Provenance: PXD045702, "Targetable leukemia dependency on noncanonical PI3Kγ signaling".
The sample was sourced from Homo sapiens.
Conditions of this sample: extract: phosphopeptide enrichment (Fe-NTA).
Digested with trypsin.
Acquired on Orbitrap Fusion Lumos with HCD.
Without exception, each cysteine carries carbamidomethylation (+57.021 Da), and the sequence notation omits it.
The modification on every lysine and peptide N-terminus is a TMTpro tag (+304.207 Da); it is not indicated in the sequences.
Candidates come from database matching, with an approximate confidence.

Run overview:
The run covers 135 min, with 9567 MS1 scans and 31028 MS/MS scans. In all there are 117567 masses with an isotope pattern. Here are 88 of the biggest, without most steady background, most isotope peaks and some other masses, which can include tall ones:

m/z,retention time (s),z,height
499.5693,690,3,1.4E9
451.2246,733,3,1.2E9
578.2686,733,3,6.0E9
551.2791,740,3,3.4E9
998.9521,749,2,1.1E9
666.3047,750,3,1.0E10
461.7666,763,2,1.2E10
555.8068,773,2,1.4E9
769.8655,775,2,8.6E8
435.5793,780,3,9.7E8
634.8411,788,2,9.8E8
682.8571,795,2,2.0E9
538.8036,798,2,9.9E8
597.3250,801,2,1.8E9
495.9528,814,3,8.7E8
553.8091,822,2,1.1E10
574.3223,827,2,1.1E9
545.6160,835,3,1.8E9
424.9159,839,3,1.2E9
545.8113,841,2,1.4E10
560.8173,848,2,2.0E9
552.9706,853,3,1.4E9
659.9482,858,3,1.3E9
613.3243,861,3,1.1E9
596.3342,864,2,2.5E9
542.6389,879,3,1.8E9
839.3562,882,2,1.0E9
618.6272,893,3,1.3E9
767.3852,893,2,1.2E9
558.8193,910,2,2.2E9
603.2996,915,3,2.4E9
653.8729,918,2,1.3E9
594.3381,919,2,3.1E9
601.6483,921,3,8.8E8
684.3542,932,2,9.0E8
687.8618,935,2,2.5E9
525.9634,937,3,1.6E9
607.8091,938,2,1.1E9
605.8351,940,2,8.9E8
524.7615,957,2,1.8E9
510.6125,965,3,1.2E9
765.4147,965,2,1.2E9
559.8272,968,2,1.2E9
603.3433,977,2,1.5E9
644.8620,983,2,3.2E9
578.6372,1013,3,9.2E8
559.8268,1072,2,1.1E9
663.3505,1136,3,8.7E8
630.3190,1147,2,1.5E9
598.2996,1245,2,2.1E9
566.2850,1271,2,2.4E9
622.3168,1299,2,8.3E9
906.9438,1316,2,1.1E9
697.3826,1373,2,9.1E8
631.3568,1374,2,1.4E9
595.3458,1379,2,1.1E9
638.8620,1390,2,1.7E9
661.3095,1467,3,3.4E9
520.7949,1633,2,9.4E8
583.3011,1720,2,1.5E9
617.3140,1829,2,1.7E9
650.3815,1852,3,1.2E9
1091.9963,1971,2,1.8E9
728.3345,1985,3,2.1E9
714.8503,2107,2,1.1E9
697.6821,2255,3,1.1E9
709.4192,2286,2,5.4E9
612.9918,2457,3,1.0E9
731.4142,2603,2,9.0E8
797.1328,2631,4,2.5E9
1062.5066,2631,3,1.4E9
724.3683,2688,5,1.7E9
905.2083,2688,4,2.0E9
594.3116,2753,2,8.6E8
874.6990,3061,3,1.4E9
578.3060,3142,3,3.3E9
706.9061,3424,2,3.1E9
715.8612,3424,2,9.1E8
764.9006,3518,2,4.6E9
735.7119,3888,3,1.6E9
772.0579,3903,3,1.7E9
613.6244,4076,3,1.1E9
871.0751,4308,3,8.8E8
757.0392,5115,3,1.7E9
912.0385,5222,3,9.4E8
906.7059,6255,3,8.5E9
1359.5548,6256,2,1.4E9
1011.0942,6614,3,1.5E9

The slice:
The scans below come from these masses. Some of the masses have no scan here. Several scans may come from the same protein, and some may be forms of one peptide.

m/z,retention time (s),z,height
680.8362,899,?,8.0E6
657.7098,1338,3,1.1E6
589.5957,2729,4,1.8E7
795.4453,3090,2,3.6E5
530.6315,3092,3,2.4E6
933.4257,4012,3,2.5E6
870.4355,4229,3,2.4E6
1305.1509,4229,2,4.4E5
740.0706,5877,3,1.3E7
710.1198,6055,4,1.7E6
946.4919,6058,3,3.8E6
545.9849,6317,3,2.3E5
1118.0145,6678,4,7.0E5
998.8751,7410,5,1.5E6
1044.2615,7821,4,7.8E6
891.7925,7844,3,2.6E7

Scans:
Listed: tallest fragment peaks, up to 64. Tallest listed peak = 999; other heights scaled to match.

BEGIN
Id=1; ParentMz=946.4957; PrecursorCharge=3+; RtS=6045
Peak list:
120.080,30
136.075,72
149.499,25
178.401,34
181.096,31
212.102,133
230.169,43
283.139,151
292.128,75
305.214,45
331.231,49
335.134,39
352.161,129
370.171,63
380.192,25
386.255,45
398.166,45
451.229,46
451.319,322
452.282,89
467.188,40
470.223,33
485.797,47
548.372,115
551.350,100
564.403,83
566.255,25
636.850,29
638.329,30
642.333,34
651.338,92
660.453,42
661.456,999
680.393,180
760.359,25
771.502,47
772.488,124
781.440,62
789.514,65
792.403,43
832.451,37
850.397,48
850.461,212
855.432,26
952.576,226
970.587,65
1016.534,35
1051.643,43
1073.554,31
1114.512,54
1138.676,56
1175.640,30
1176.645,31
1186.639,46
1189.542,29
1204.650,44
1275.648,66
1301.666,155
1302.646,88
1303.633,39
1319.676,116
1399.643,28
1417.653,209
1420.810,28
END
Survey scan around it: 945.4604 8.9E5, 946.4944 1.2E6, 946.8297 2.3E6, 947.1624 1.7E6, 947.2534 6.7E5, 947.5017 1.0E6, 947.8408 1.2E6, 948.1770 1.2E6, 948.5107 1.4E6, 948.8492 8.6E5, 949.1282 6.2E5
Ions assigned:
120.080 imm. F
136.075 imm. Y
212.102 internal-PN
283.139 internal-PNA
292.128 internal-YQ
305.214 whole tag
331.231 y3++
370.171 internal-PNAS
398.166 internal-DPNA
451.319 y1
452.282 b1
470.223 internal-PSGLD
551.350 b2
564.403 y2
661.456 y3
680.393 b3
771.502 y4-H2O
772.488 y4-NH3
781.440 b4
789.514 y4
850.461 b5-H3PO4
952.576 y5
1051.643 y6
1114.512 b7-H2O
1138.676 y7
1189.542 b8
1204.650 b9-H3PO4
1319.676 b10-H3PO4
1399.643 b10-H2O
1417.653 b10
1420.810 y10
Sequence: FVETS[Phospho]PSGLDPNASVYQPLK 95%
Protein: Macoilin (MACO1, Q8N5G2)

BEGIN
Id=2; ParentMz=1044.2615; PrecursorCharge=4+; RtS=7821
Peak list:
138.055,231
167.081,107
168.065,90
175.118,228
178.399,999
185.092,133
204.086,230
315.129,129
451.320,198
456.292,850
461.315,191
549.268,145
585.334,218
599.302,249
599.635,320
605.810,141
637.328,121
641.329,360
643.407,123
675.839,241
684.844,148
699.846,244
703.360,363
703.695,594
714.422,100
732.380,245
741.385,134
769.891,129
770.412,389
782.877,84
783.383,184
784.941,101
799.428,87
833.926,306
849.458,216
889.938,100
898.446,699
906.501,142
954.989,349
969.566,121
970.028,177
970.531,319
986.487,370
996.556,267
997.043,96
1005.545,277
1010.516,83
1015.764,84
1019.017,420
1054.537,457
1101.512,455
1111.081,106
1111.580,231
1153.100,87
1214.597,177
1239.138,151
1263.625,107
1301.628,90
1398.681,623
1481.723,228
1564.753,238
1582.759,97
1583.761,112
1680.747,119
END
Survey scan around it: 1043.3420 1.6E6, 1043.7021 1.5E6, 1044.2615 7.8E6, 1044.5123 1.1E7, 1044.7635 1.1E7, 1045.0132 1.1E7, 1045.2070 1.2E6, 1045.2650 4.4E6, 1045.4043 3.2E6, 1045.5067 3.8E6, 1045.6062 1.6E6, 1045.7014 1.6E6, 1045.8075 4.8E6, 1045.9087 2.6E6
Ions assigned:
167.081 internal-PS-H2O
175.118 y1
185.092 internal-PS
315.129 internal-GQE
456.292 y4
461.315 b1
549.268 b7++
585.334 y5
605.810 b8++
641.329 b9++
675.839 b10-H2O++
684.844 b10++
699.846 y13++
714.422 b4-H3PO4
732.380 b11-H2O++
741.385 b11++
769.891 b12++
770.412 y7
784.941 b13-H3PO4++
833.926 b13++
849.458 b14-H3PO4++
889.938 b14-NH3++
898.446 b14++
954.989 b15++
970.028 b16-H3PO4++
970.531 b16-H3PO4++ isotope
986.487 y9
1005.545 b17-H3PO4++
1019.017 b16++
1054.537 b17++
1101.512 y10
1111.081 b18++
1111.580 b18++ isotope
1214.597 y11
1239.138 b21-NH3++
1301.628 y12
1398.681 y13
1481.723 y14-H3PO4
1582.759 y15-H3PO4
1583.761 y15-H3PO4 isotope
1680.747 y15
Sequence: RPSS[Phospho]VGELASLGQELQAITTATT[Phospho]PSLDSEGQEPALR 55% / RPS[Phospho]SVGELASLGQELQAITTATT[Phospho]PSLDSEGQEPALR 40%
The fragments leave the site open.
Protein: WD repeat-containing protein 62 (WDR62, O43379)

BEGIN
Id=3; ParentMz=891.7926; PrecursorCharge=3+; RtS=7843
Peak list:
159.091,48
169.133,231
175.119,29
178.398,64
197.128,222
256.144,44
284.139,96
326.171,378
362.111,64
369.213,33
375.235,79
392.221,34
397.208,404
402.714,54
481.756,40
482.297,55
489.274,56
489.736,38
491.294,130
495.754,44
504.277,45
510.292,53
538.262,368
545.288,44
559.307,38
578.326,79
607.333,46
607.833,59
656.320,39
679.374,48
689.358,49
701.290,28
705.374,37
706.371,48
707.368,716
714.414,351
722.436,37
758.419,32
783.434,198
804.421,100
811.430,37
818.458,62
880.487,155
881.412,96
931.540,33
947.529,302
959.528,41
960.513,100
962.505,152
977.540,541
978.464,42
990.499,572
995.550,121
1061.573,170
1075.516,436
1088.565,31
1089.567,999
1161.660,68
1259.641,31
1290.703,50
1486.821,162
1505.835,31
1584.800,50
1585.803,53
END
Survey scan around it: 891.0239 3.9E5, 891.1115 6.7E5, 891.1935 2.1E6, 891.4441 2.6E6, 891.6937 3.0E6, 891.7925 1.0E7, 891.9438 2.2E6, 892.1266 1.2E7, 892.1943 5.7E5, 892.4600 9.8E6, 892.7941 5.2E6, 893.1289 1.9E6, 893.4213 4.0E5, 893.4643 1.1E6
Ions assigned:
159.091 imm. W
169.133 internal-VP-CO
175.119 y1
197.128 internal-VP
256.144 internal-PW-CO
284.139 internal-PW
326.171 internal-PVE
362.111 internal-PPS[Phospho]
375.235 y3
392.221 y7-H3PO4++
397.208 internal-PVEA
489.274 y9-H3PO4++
489.736 y8++
491.294 b1
504.277 y4
510.292 internal-PVEAL
538.262 y9++
578.326 b2
679.374 a3
689.358 b3-H2O
701.290 internal-PPS[Phospho]PLE
707.368 b3
714.414 y6
783.434 y7-H3PO4
804.421 b4
880.487 y8-H3PO4
881.412 y7
962.505 a5
977.540 y9-H3PO4
978.464 y8
990.499 b5
1061.573 a6
1075.516 y9
1089.567 b6
1161.660 y11-H3PO4
1259.641 y11
1290.703 y12-H3PO4
1486.821 y14-H3PO4
1584.800 y14
1585.803 y14 isotope
Sequence: WSEPWVPVEALPPS[Phospho]PLELSR 99%
Protein: WD repeat-containing protein 62 (WDR62, O43379)

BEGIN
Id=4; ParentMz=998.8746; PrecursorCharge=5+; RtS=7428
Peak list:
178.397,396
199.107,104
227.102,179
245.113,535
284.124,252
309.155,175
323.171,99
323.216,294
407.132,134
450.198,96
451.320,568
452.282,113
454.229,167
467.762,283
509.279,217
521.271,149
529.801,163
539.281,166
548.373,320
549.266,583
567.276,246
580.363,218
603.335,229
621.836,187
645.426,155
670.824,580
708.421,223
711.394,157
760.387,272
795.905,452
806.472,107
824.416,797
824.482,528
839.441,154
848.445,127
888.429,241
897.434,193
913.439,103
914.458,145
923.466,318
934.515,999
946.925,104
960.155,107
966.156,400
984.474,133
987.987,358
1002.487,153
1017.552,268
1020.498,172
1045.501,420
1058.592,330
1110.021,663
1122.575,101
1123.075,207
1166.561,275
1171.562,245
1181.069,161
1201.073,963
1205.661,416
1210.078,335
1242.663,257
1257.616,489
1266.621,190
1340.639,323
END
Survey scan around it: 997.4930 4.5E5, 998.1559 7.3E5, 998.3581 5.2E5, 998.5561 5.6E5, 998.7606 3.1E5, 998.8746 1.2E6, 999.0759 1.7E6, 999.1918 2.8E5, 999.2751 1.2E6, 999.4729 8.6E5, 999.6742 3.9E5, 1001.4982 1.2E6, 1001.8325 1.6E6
Ions assigned:
199.107 internal-PT
227.102 internal-PE
284.124 internal-PEG
407.132 internal-PQT[Phospho]
451.320 y1
452.282 b1
467.762 y5++
509.279 y6-H3PO4++
529.801 b7++
549.266 y6-H2O++
567.276 internal-PEGPSV
580.363 y2
603.335 b8++
621.836 y8-H3PO4++
670.824 y8++
708.421 y3
711.394 b4
760.387 b11++
795.905 b12++
806.472 b5-H2O
824.416 b13++
824.482 b5
897.434 y13-H3PO4++
914.458 b15-H2O++
923.466 b15++
934.515 y5
987.987 b16++
1017.552 y6-H3PO4
1045.501 b17++
1058.592 b7
1110.021 b18++
1166.561 b19++
1201.073 b20-H2O++
1205.661 b8
1210.078 b20++
1242.663 y8-H3PO4
1257.616 b21-H2O++
1266.621 b21++
1340.639 y8
Sequence: FATSLPHFPGCAGPTEDELSLPEGPSVPS[Phospho]SSLPQT[Phospho]PEQEK selected as M+1 35% / FATSLPHFPGCAGPTEDELSLPEGPSVPSS[Phospho]SLPQT[Phospho]PEQEK selected as M+1 35% / FATSLPHFPGCAGPTEDELSLPEGPSVPSSS[Phospho]LPQT[Phospho]PEQEK selected as M+1 15% / FATSLPHFPGCAGPTEDELSLPEGPS[Phospho]VPSSSLPQT[Phospho]PEQEK selected as M+1 5%
The fragments leave the site open.
Protein: WD repeat-containing protein 62 (WDR62, O43379)

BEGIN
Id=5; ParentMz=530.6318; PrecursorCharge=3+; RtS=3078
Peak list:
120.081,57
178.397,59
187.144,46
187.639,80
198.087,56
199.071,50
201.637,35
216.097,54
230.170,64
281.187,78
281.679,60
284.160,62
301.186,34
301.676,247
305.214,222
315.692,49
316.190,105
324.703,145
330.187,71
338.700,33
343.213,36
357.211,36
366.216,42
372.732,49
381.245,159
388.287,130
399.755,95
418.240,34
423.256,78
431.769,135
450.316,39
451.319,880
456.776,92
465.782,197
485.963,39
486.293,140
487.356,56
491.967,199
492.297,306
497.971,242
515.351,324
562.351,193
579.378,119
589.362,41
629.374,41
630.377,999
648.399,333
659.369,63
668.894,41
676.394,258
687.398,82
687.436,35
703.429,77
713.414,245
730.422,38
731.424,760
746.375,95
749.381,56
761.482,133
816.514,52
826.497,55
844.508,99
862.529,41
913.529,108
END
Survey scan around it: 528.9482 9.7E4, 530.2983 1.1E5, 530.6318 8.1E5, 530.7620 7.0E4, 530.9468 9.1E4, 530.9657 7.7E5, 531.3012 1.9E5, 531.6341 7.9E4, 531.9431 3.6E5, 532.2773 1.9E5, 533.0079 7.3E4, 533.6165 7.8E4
Ions assigned:
281.679 y2-NH3++
305.214 whole tag
324.703 y3-H3PO4++
381.245 y4-H3PO4++
431.769 y5-H3PO4++
451.319 y1
487.356 a2
497.971 parent-H3PO4+++
515.351 b2
562.351 y2-NH3
579.378 y2
630.377 b3
648.399 y3-H3PO4
703.429 a4
713.414 b4-H2O
731.424 b4
746.375 y3
761.482 y4-H3PO4
816.514 a5
826.497 b5-H2O
844.508 b5
862.529 y5-H3PO4
913.529 b6-H3PO4
Sequence: PLDTIS[Phospho]QK 99%
Protein: Brefeldin A-inhibited guanine nucleotide-exchange protein 1 (ARFGEF1, Q9Y6D6)

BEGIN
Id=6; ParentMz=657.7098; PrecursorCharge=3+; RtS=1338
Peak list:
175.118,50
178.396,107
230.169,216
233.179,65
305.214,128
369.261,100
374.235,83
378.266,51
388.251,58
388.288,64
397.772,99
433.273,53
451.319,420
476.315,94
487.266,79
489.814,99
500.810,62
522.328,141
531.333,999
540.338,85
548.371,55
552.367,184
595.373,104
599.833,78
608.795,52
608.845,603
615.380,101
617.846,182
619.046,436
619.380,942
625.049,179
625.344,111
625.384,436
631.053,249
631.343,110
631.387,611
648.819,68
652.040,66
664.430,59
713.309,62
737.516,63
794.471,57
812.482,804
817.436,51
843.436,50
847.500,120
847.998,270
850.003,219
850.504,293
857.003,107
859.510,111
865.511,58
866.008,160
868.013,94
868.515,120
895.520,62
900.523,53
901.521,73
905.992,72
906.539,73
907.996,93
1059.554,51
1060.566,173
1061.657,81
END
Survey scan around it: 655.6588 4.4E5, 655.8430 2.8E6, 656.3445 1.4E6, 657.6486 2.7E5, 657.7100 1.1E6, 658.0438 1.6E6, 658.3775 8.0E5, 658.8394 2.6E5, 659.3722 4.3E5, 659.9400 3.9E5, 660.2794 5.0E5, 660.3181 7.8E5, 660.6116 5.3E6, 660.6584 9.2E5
Ions assigned:
305.214 whole tag
369.261 b1++
397.772 b2++
451.319 y1
489.814 b4++
531.333 b5-H3PO4++
552.367 y2
608.795 y8-H2O++
625.049 parent-H3PO4+++
737.516 b1
794.471 y4-H2O
812.482 y4
895.520 y5-H3PO4
1061.657 b5-H3PO4
Sequence: KGPST[Phospho]PYTK 95%
Protein: SWI/SNF complex subunit SMARCC2 (SMARCC2, Q8TAQ2)

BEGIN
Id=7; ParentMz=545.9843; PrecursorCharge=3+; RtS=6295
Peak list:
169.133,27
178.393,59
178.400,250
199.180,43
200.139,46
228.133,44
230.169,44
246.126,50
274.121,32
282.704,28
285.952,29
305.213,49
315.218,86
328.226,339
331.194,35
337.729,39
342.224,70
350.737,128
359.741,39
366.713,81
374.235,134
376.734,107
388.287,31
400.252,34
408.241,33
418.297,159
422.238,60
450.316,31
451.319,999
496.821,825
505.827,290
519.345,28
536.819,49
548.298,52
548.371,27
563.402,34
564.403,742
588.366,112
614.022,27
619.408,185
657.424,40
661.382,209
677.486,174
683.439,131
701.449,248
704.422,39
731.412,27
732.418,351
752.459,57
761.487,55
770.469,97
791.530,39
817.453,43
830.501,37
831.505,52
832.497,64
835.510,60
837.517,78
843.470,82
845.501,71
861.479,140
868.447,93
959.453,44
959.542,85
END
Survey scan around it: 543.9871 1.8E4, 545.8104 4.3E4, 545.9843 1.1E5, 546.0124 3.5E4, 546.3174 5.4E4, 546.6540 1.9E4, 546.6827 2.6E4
Ions assigned:
282.704 y2++
305.213 whole tag
418.297 b1
451.319 y1
519.345 b2
564.403 y2
588.366 b3-H3PO4
677.486 y3
701.449 b4-H3PO4
837.517 y4
861.479 b5-H3PO4
959.453 b5
Sequence: ITS[Phospho]LCLLK 98%
Protein: Centrosomal protein of 192 kDa (CEP192, Q8TEP8)

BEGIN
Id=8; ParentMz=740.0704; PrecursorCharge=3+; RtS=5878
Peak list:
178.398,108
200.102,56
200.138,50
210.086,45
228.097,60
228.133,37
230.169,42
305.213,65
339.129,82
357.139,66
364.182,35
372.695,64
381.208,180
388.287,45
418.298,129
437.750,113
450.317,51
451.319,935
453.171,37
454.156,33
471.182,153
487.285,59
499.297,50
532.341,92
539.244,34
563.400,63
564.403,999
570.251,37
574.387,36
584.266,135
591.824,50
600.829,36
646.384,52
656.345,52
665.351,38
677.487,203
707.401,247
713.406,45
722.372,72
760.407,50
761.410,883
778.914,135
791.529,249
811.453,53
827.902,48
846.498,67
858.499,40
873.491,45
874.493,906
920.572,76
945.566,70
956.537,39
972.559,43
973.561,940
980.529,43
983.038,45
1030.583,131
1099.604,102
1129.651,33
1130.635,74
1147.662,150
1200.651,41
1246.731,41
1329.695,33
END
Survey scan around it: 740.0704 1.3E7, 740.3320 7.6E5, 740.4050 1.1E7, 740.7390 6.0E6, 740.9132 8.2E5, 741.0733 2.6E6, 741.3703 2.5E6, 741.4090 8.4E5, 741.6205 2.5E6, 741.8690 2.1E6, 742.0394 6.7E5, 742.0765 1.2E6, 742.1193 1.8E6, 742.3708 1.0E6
Ions assigned:
200.138 internal-NL-CO
228.133 internal-NL
305.213 whole tag
418.298 b1
451.319 y1
532.341 b2
564.403 y2
646.384 b3
677.487 y3
761.410 b4
791.529 y4
846.498 a5
874.493 b5
920.572 y5
945.566 a6
956.537 b6-NH3
973.561 b6
1030.583 b7
1099.604 b8-H3PO4
1147.662 y8-H3PO4
1200.651 b9-H3PO4
1246.731 y9-H3PO4
1329.695 b10-H3PO4
Sequence: LNNDLVGS[Phospho]TENLLK 75% / LNNDLVGST[Phospho]ENLLK 20%
The fragments leave the site open.
Protein: Macoilin (MACO1, Q8N5G2)

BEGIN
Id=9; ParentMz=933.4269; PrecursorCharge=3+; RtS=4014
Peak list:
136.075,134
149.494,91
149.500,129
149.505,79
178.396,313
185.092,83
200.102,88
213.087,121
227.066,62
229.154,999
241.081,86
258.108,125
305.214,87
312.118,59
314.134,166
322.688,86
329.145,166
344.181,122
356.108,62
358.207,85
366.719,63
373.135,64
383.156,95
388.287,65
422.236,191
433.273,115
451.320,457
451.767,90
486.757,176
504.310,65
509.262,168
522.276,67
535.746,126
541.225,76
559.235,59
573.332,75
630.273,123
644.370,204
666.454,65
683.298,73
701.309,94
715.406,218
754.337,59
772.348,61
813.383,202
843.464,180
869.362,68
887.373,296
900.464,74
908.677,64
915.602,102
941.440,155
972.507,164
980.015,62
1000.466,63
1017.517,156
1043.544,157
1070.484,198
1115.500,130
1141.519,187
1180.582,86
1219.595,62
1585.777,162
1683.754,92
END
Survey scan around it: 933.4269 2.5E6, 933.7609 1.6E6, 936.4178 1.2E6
Ions assigned:
185.092 internal-PD-CO
200.102 internal-AQ
213.087 internal-PD
229.154 y2
258.108 internal-QE
305.214 whole tag
314.134 internal-PDT
329.145 internal-AQE
344.181 y3
373.135 internal-QED
433.273 b1
504.310 b2
559.235 internal-PDTSSA
573.332 b3-H3PO4
644.370 b4-H3PO4
715.406 b5-H3PO4
813.383 b5
843.464 b6-H3PO4
941.440 b6
972.507 b7-H3PO4
1000.466 y11-H2O
1043.544 b8-H3PO4
1070.484 b7
1141.519 b8
1585.777 b13-H3PO4
1683.754 b13
Sequence: QAS[Phospho]AAQEAQEDGLPDTSSAAAADPL 90%
Protein: Histone-lysine N-methyltransferase EHMT1 (EHMT1, Q9H9B1)

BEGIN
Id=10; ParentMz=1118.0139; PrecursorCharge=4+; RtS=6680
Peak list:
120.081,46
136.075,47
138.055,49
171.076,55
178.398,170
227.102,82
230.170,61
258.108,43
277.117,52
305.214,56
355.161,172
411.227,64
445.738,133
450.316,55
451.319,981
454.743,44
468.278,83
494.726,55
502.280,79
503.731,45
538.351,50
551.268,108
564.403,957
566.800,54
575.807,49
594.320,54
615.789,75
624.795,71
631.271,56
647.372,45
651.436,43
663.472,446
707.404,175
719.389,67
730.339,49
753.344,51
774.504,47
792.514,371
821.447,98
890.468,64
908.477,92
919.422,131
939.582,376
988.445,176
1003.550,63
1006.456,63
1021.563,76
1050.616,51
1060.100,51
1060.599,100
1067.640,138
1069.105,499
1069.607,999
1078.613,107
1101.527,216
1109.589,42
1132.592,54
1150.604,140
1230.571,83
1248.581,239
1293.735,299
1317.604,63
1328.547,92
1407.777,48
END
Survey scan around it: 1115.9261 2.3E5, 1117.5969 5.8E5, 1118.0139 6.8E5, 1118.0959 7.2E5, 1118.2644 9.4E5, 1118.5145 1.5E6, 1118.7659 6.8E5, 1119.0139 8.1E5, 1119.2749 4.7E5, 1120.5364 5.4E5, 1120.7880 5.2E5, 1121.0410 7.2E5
Ions assigned:
120.081 imm. F
136.075 imm. Y
227.102 internal-PE
258.108 internal-EQ
277.117 internal-FE
305.214 whole tag
355.161 internal-PEQ
451.319 y1
468.278 b1
564.403 y2
594.320 b3-H3PO4
631.271 internal-PEQFE
647.372 y8++
663.472 y3
707.404 b4-H3PO4
730.339 internal-PEQFEV
774.504 y4-H2O
792.514 y4
821.447 b5-H3PO4
908.477 b6-H3PO4
919.422 b5
939.582 y5
988.445 b6-H2O
1006.456 b6
1021.563 b7-H3PO4
1050.616 y6-NH3
1067.640 y6
1101.527 b7-H2O
1150.604 b8-H3PO4
1230.571 b8-H2O
1248.581 b8
1293.735 y8
1317.604 b9-H3PO4
1407.777 y9
Sequence: YGS[Phospho]LNSLES[Phospho]TSSSGIGSYSTQMSGTDNPEQFEVLK 30% / YGS[Phospho]LNSLESTS[Phospho]SSGIGSYSTQMSGTDNPEQFEVLK 20% / YGS[Phospho]LNSLEST[Phospho]SSSGIGSYSTQMSGTDNPEQFEVLK 10% / YGS[Phospho]LNSLESTSS[Phospho]SGIGSYSTQMSGTDNPEQFEVLK 5%
The fragments leave the site open.
Protein: Brefeldin A-inhibited guanine nucleotide-exchange protein 1 (ARFGEF1, Q9Y6D6), if the peptide is right

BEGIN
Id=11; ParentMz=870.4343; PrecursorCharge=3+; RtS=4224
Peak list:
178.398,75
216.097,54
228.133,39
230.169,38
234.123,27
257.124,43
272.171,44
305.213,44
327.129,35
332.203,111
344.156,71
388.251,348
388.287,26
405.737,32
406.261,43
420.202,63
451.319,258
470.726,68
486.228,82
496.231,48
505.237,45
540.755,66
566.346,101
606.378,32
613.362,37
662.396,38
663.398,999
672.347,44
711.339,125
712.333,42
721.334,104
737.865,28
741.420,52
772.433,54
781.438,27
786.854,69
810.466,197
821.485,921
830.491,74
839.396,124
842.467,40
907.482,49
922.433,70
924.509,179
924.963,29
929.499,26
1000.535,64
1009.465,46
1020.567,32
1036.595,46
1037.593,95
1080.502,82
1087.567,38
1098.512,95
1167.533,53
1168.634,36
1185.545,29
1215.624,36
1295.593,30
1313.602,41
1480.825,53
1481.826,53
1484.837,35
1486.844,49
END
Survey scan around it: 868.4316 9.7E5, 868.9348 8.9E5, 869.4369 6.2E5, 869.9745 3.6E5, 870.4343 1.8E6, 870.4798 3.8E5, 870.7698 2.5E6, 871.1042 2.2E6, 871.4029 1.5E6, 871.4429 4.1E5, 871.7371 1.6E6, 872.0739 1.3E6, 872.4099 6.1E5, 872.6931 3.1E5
Ions assigned:
216.097 internal-SQ
228.133 internal-LN
257.124 internal-QQ
305.213 whole tag
332.203 y3++
344.156 internal-SQQ
405.737 y4++
451.319 y1
486.228 b1
566.346 y2
613.362 b3-H3PO4
663.398 y3
711.339 b3
741.420 b4-H3PO4
810.466 y4
839.396 b4
842.467 b5-H3PO4
907.482 y5-NH3
922.433 b5-H2O
924.509 y5
929.499 b6-H3PO4
1000.535 b7-H3PO4
1009.465 b6-H2O
1020.567 y6-NH3
1037.593 y6
1080.502 b7-H2O
1087.567 b8-H3PO4
1098.512 b7
1167.533 b8-H2O
1168.634 y7
1185.545 b8
1215.624 b9-H3PO4
1295.593 b9-H2O
1313.602 b9
Sequence: T[Phospho]PQQTSASQQMLNFPDK 99%
Protein: SWI/SNF complex subunit SMARCC2 (SMARCC2, Q8TAQ2)

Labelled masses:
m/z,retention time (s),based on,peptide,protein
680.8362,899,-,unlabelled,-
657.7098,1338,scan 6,KGPST[Phospho]PYTK,SMARCC2
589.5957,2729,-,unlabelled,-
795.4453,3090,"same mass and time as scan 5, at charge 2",PLDTIS[Phospho]QK,ARFGEF1
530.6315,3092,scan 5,PLDTIS[Phospho]QK,ARFGEF1
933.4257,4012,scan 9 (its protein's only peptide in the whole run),QAS[Phospho]AAQEAQEDGLPDTSSAAAADPL,EHMT1 (rests on one peptide)
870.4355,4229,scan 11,T[Phospho]PQQTSASQQMLNFPDK,SMARCC2
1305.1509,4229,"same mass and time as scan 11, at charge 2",T[Phospho]PQQTSASQQMLNFPDK,SMARCC2
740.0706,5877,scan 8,LNNDLVGS[Phospho]TENLLK (site uncertain),MACO1
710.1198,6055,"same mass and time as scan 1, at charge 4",FVETS[Phospho]PSGLDPNASVYQPLK,MACO1
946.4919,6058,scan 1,FVETS[Phospho]PSGLDPNASVYQPLK,MACO1
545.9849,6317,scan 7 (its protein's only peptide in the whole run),ITS[Phospho]LCLLK,CEP192 (rests on one peptide)
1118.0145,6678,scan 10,YGS[Phospho]LNSLES[Phospho]TSSSGIGSYSTQMSGTDNPEQFEVLK (only a guess),"ARFGEF1, if the peptide is right"
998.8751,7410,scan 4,FATSLPHFPGCAGPTEDELSLPEGPSVPS[Phospho]SSLPQT[Phospho]PEQEK selected as M+1 (site uncertain),WDR62
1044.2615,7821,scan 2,RPSS[Phospho]VGELASLGQELQAITTATT[Phospho]PSLDSEGQEPALR (site uncertain),WDR62
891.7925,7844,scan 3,WSEPWVPVEALPPS[Phospho]PLELSR,WDR62

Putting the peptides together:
- Scans 1 and 8: 2 peptides of Macoilin (MACO1, Q8N5G2). These scans cover residues 298-311 and 644-663 of its 664 residues.
- Scans 2, 3 and 4: 3 peptides of WD repeat-containing protein 62 (WDR62, O43379). These scans cover residues 1019-1058, 1246-1281 and 1392-1411 of its 1518 residues.
- Scans 6 and 11: 2 peptides of SWI/SNF complex subunit SMARCC2 (SMARCC2, Q8TAQ2). These scans cover residues 318-326 and 548-564 of its 1214 residues.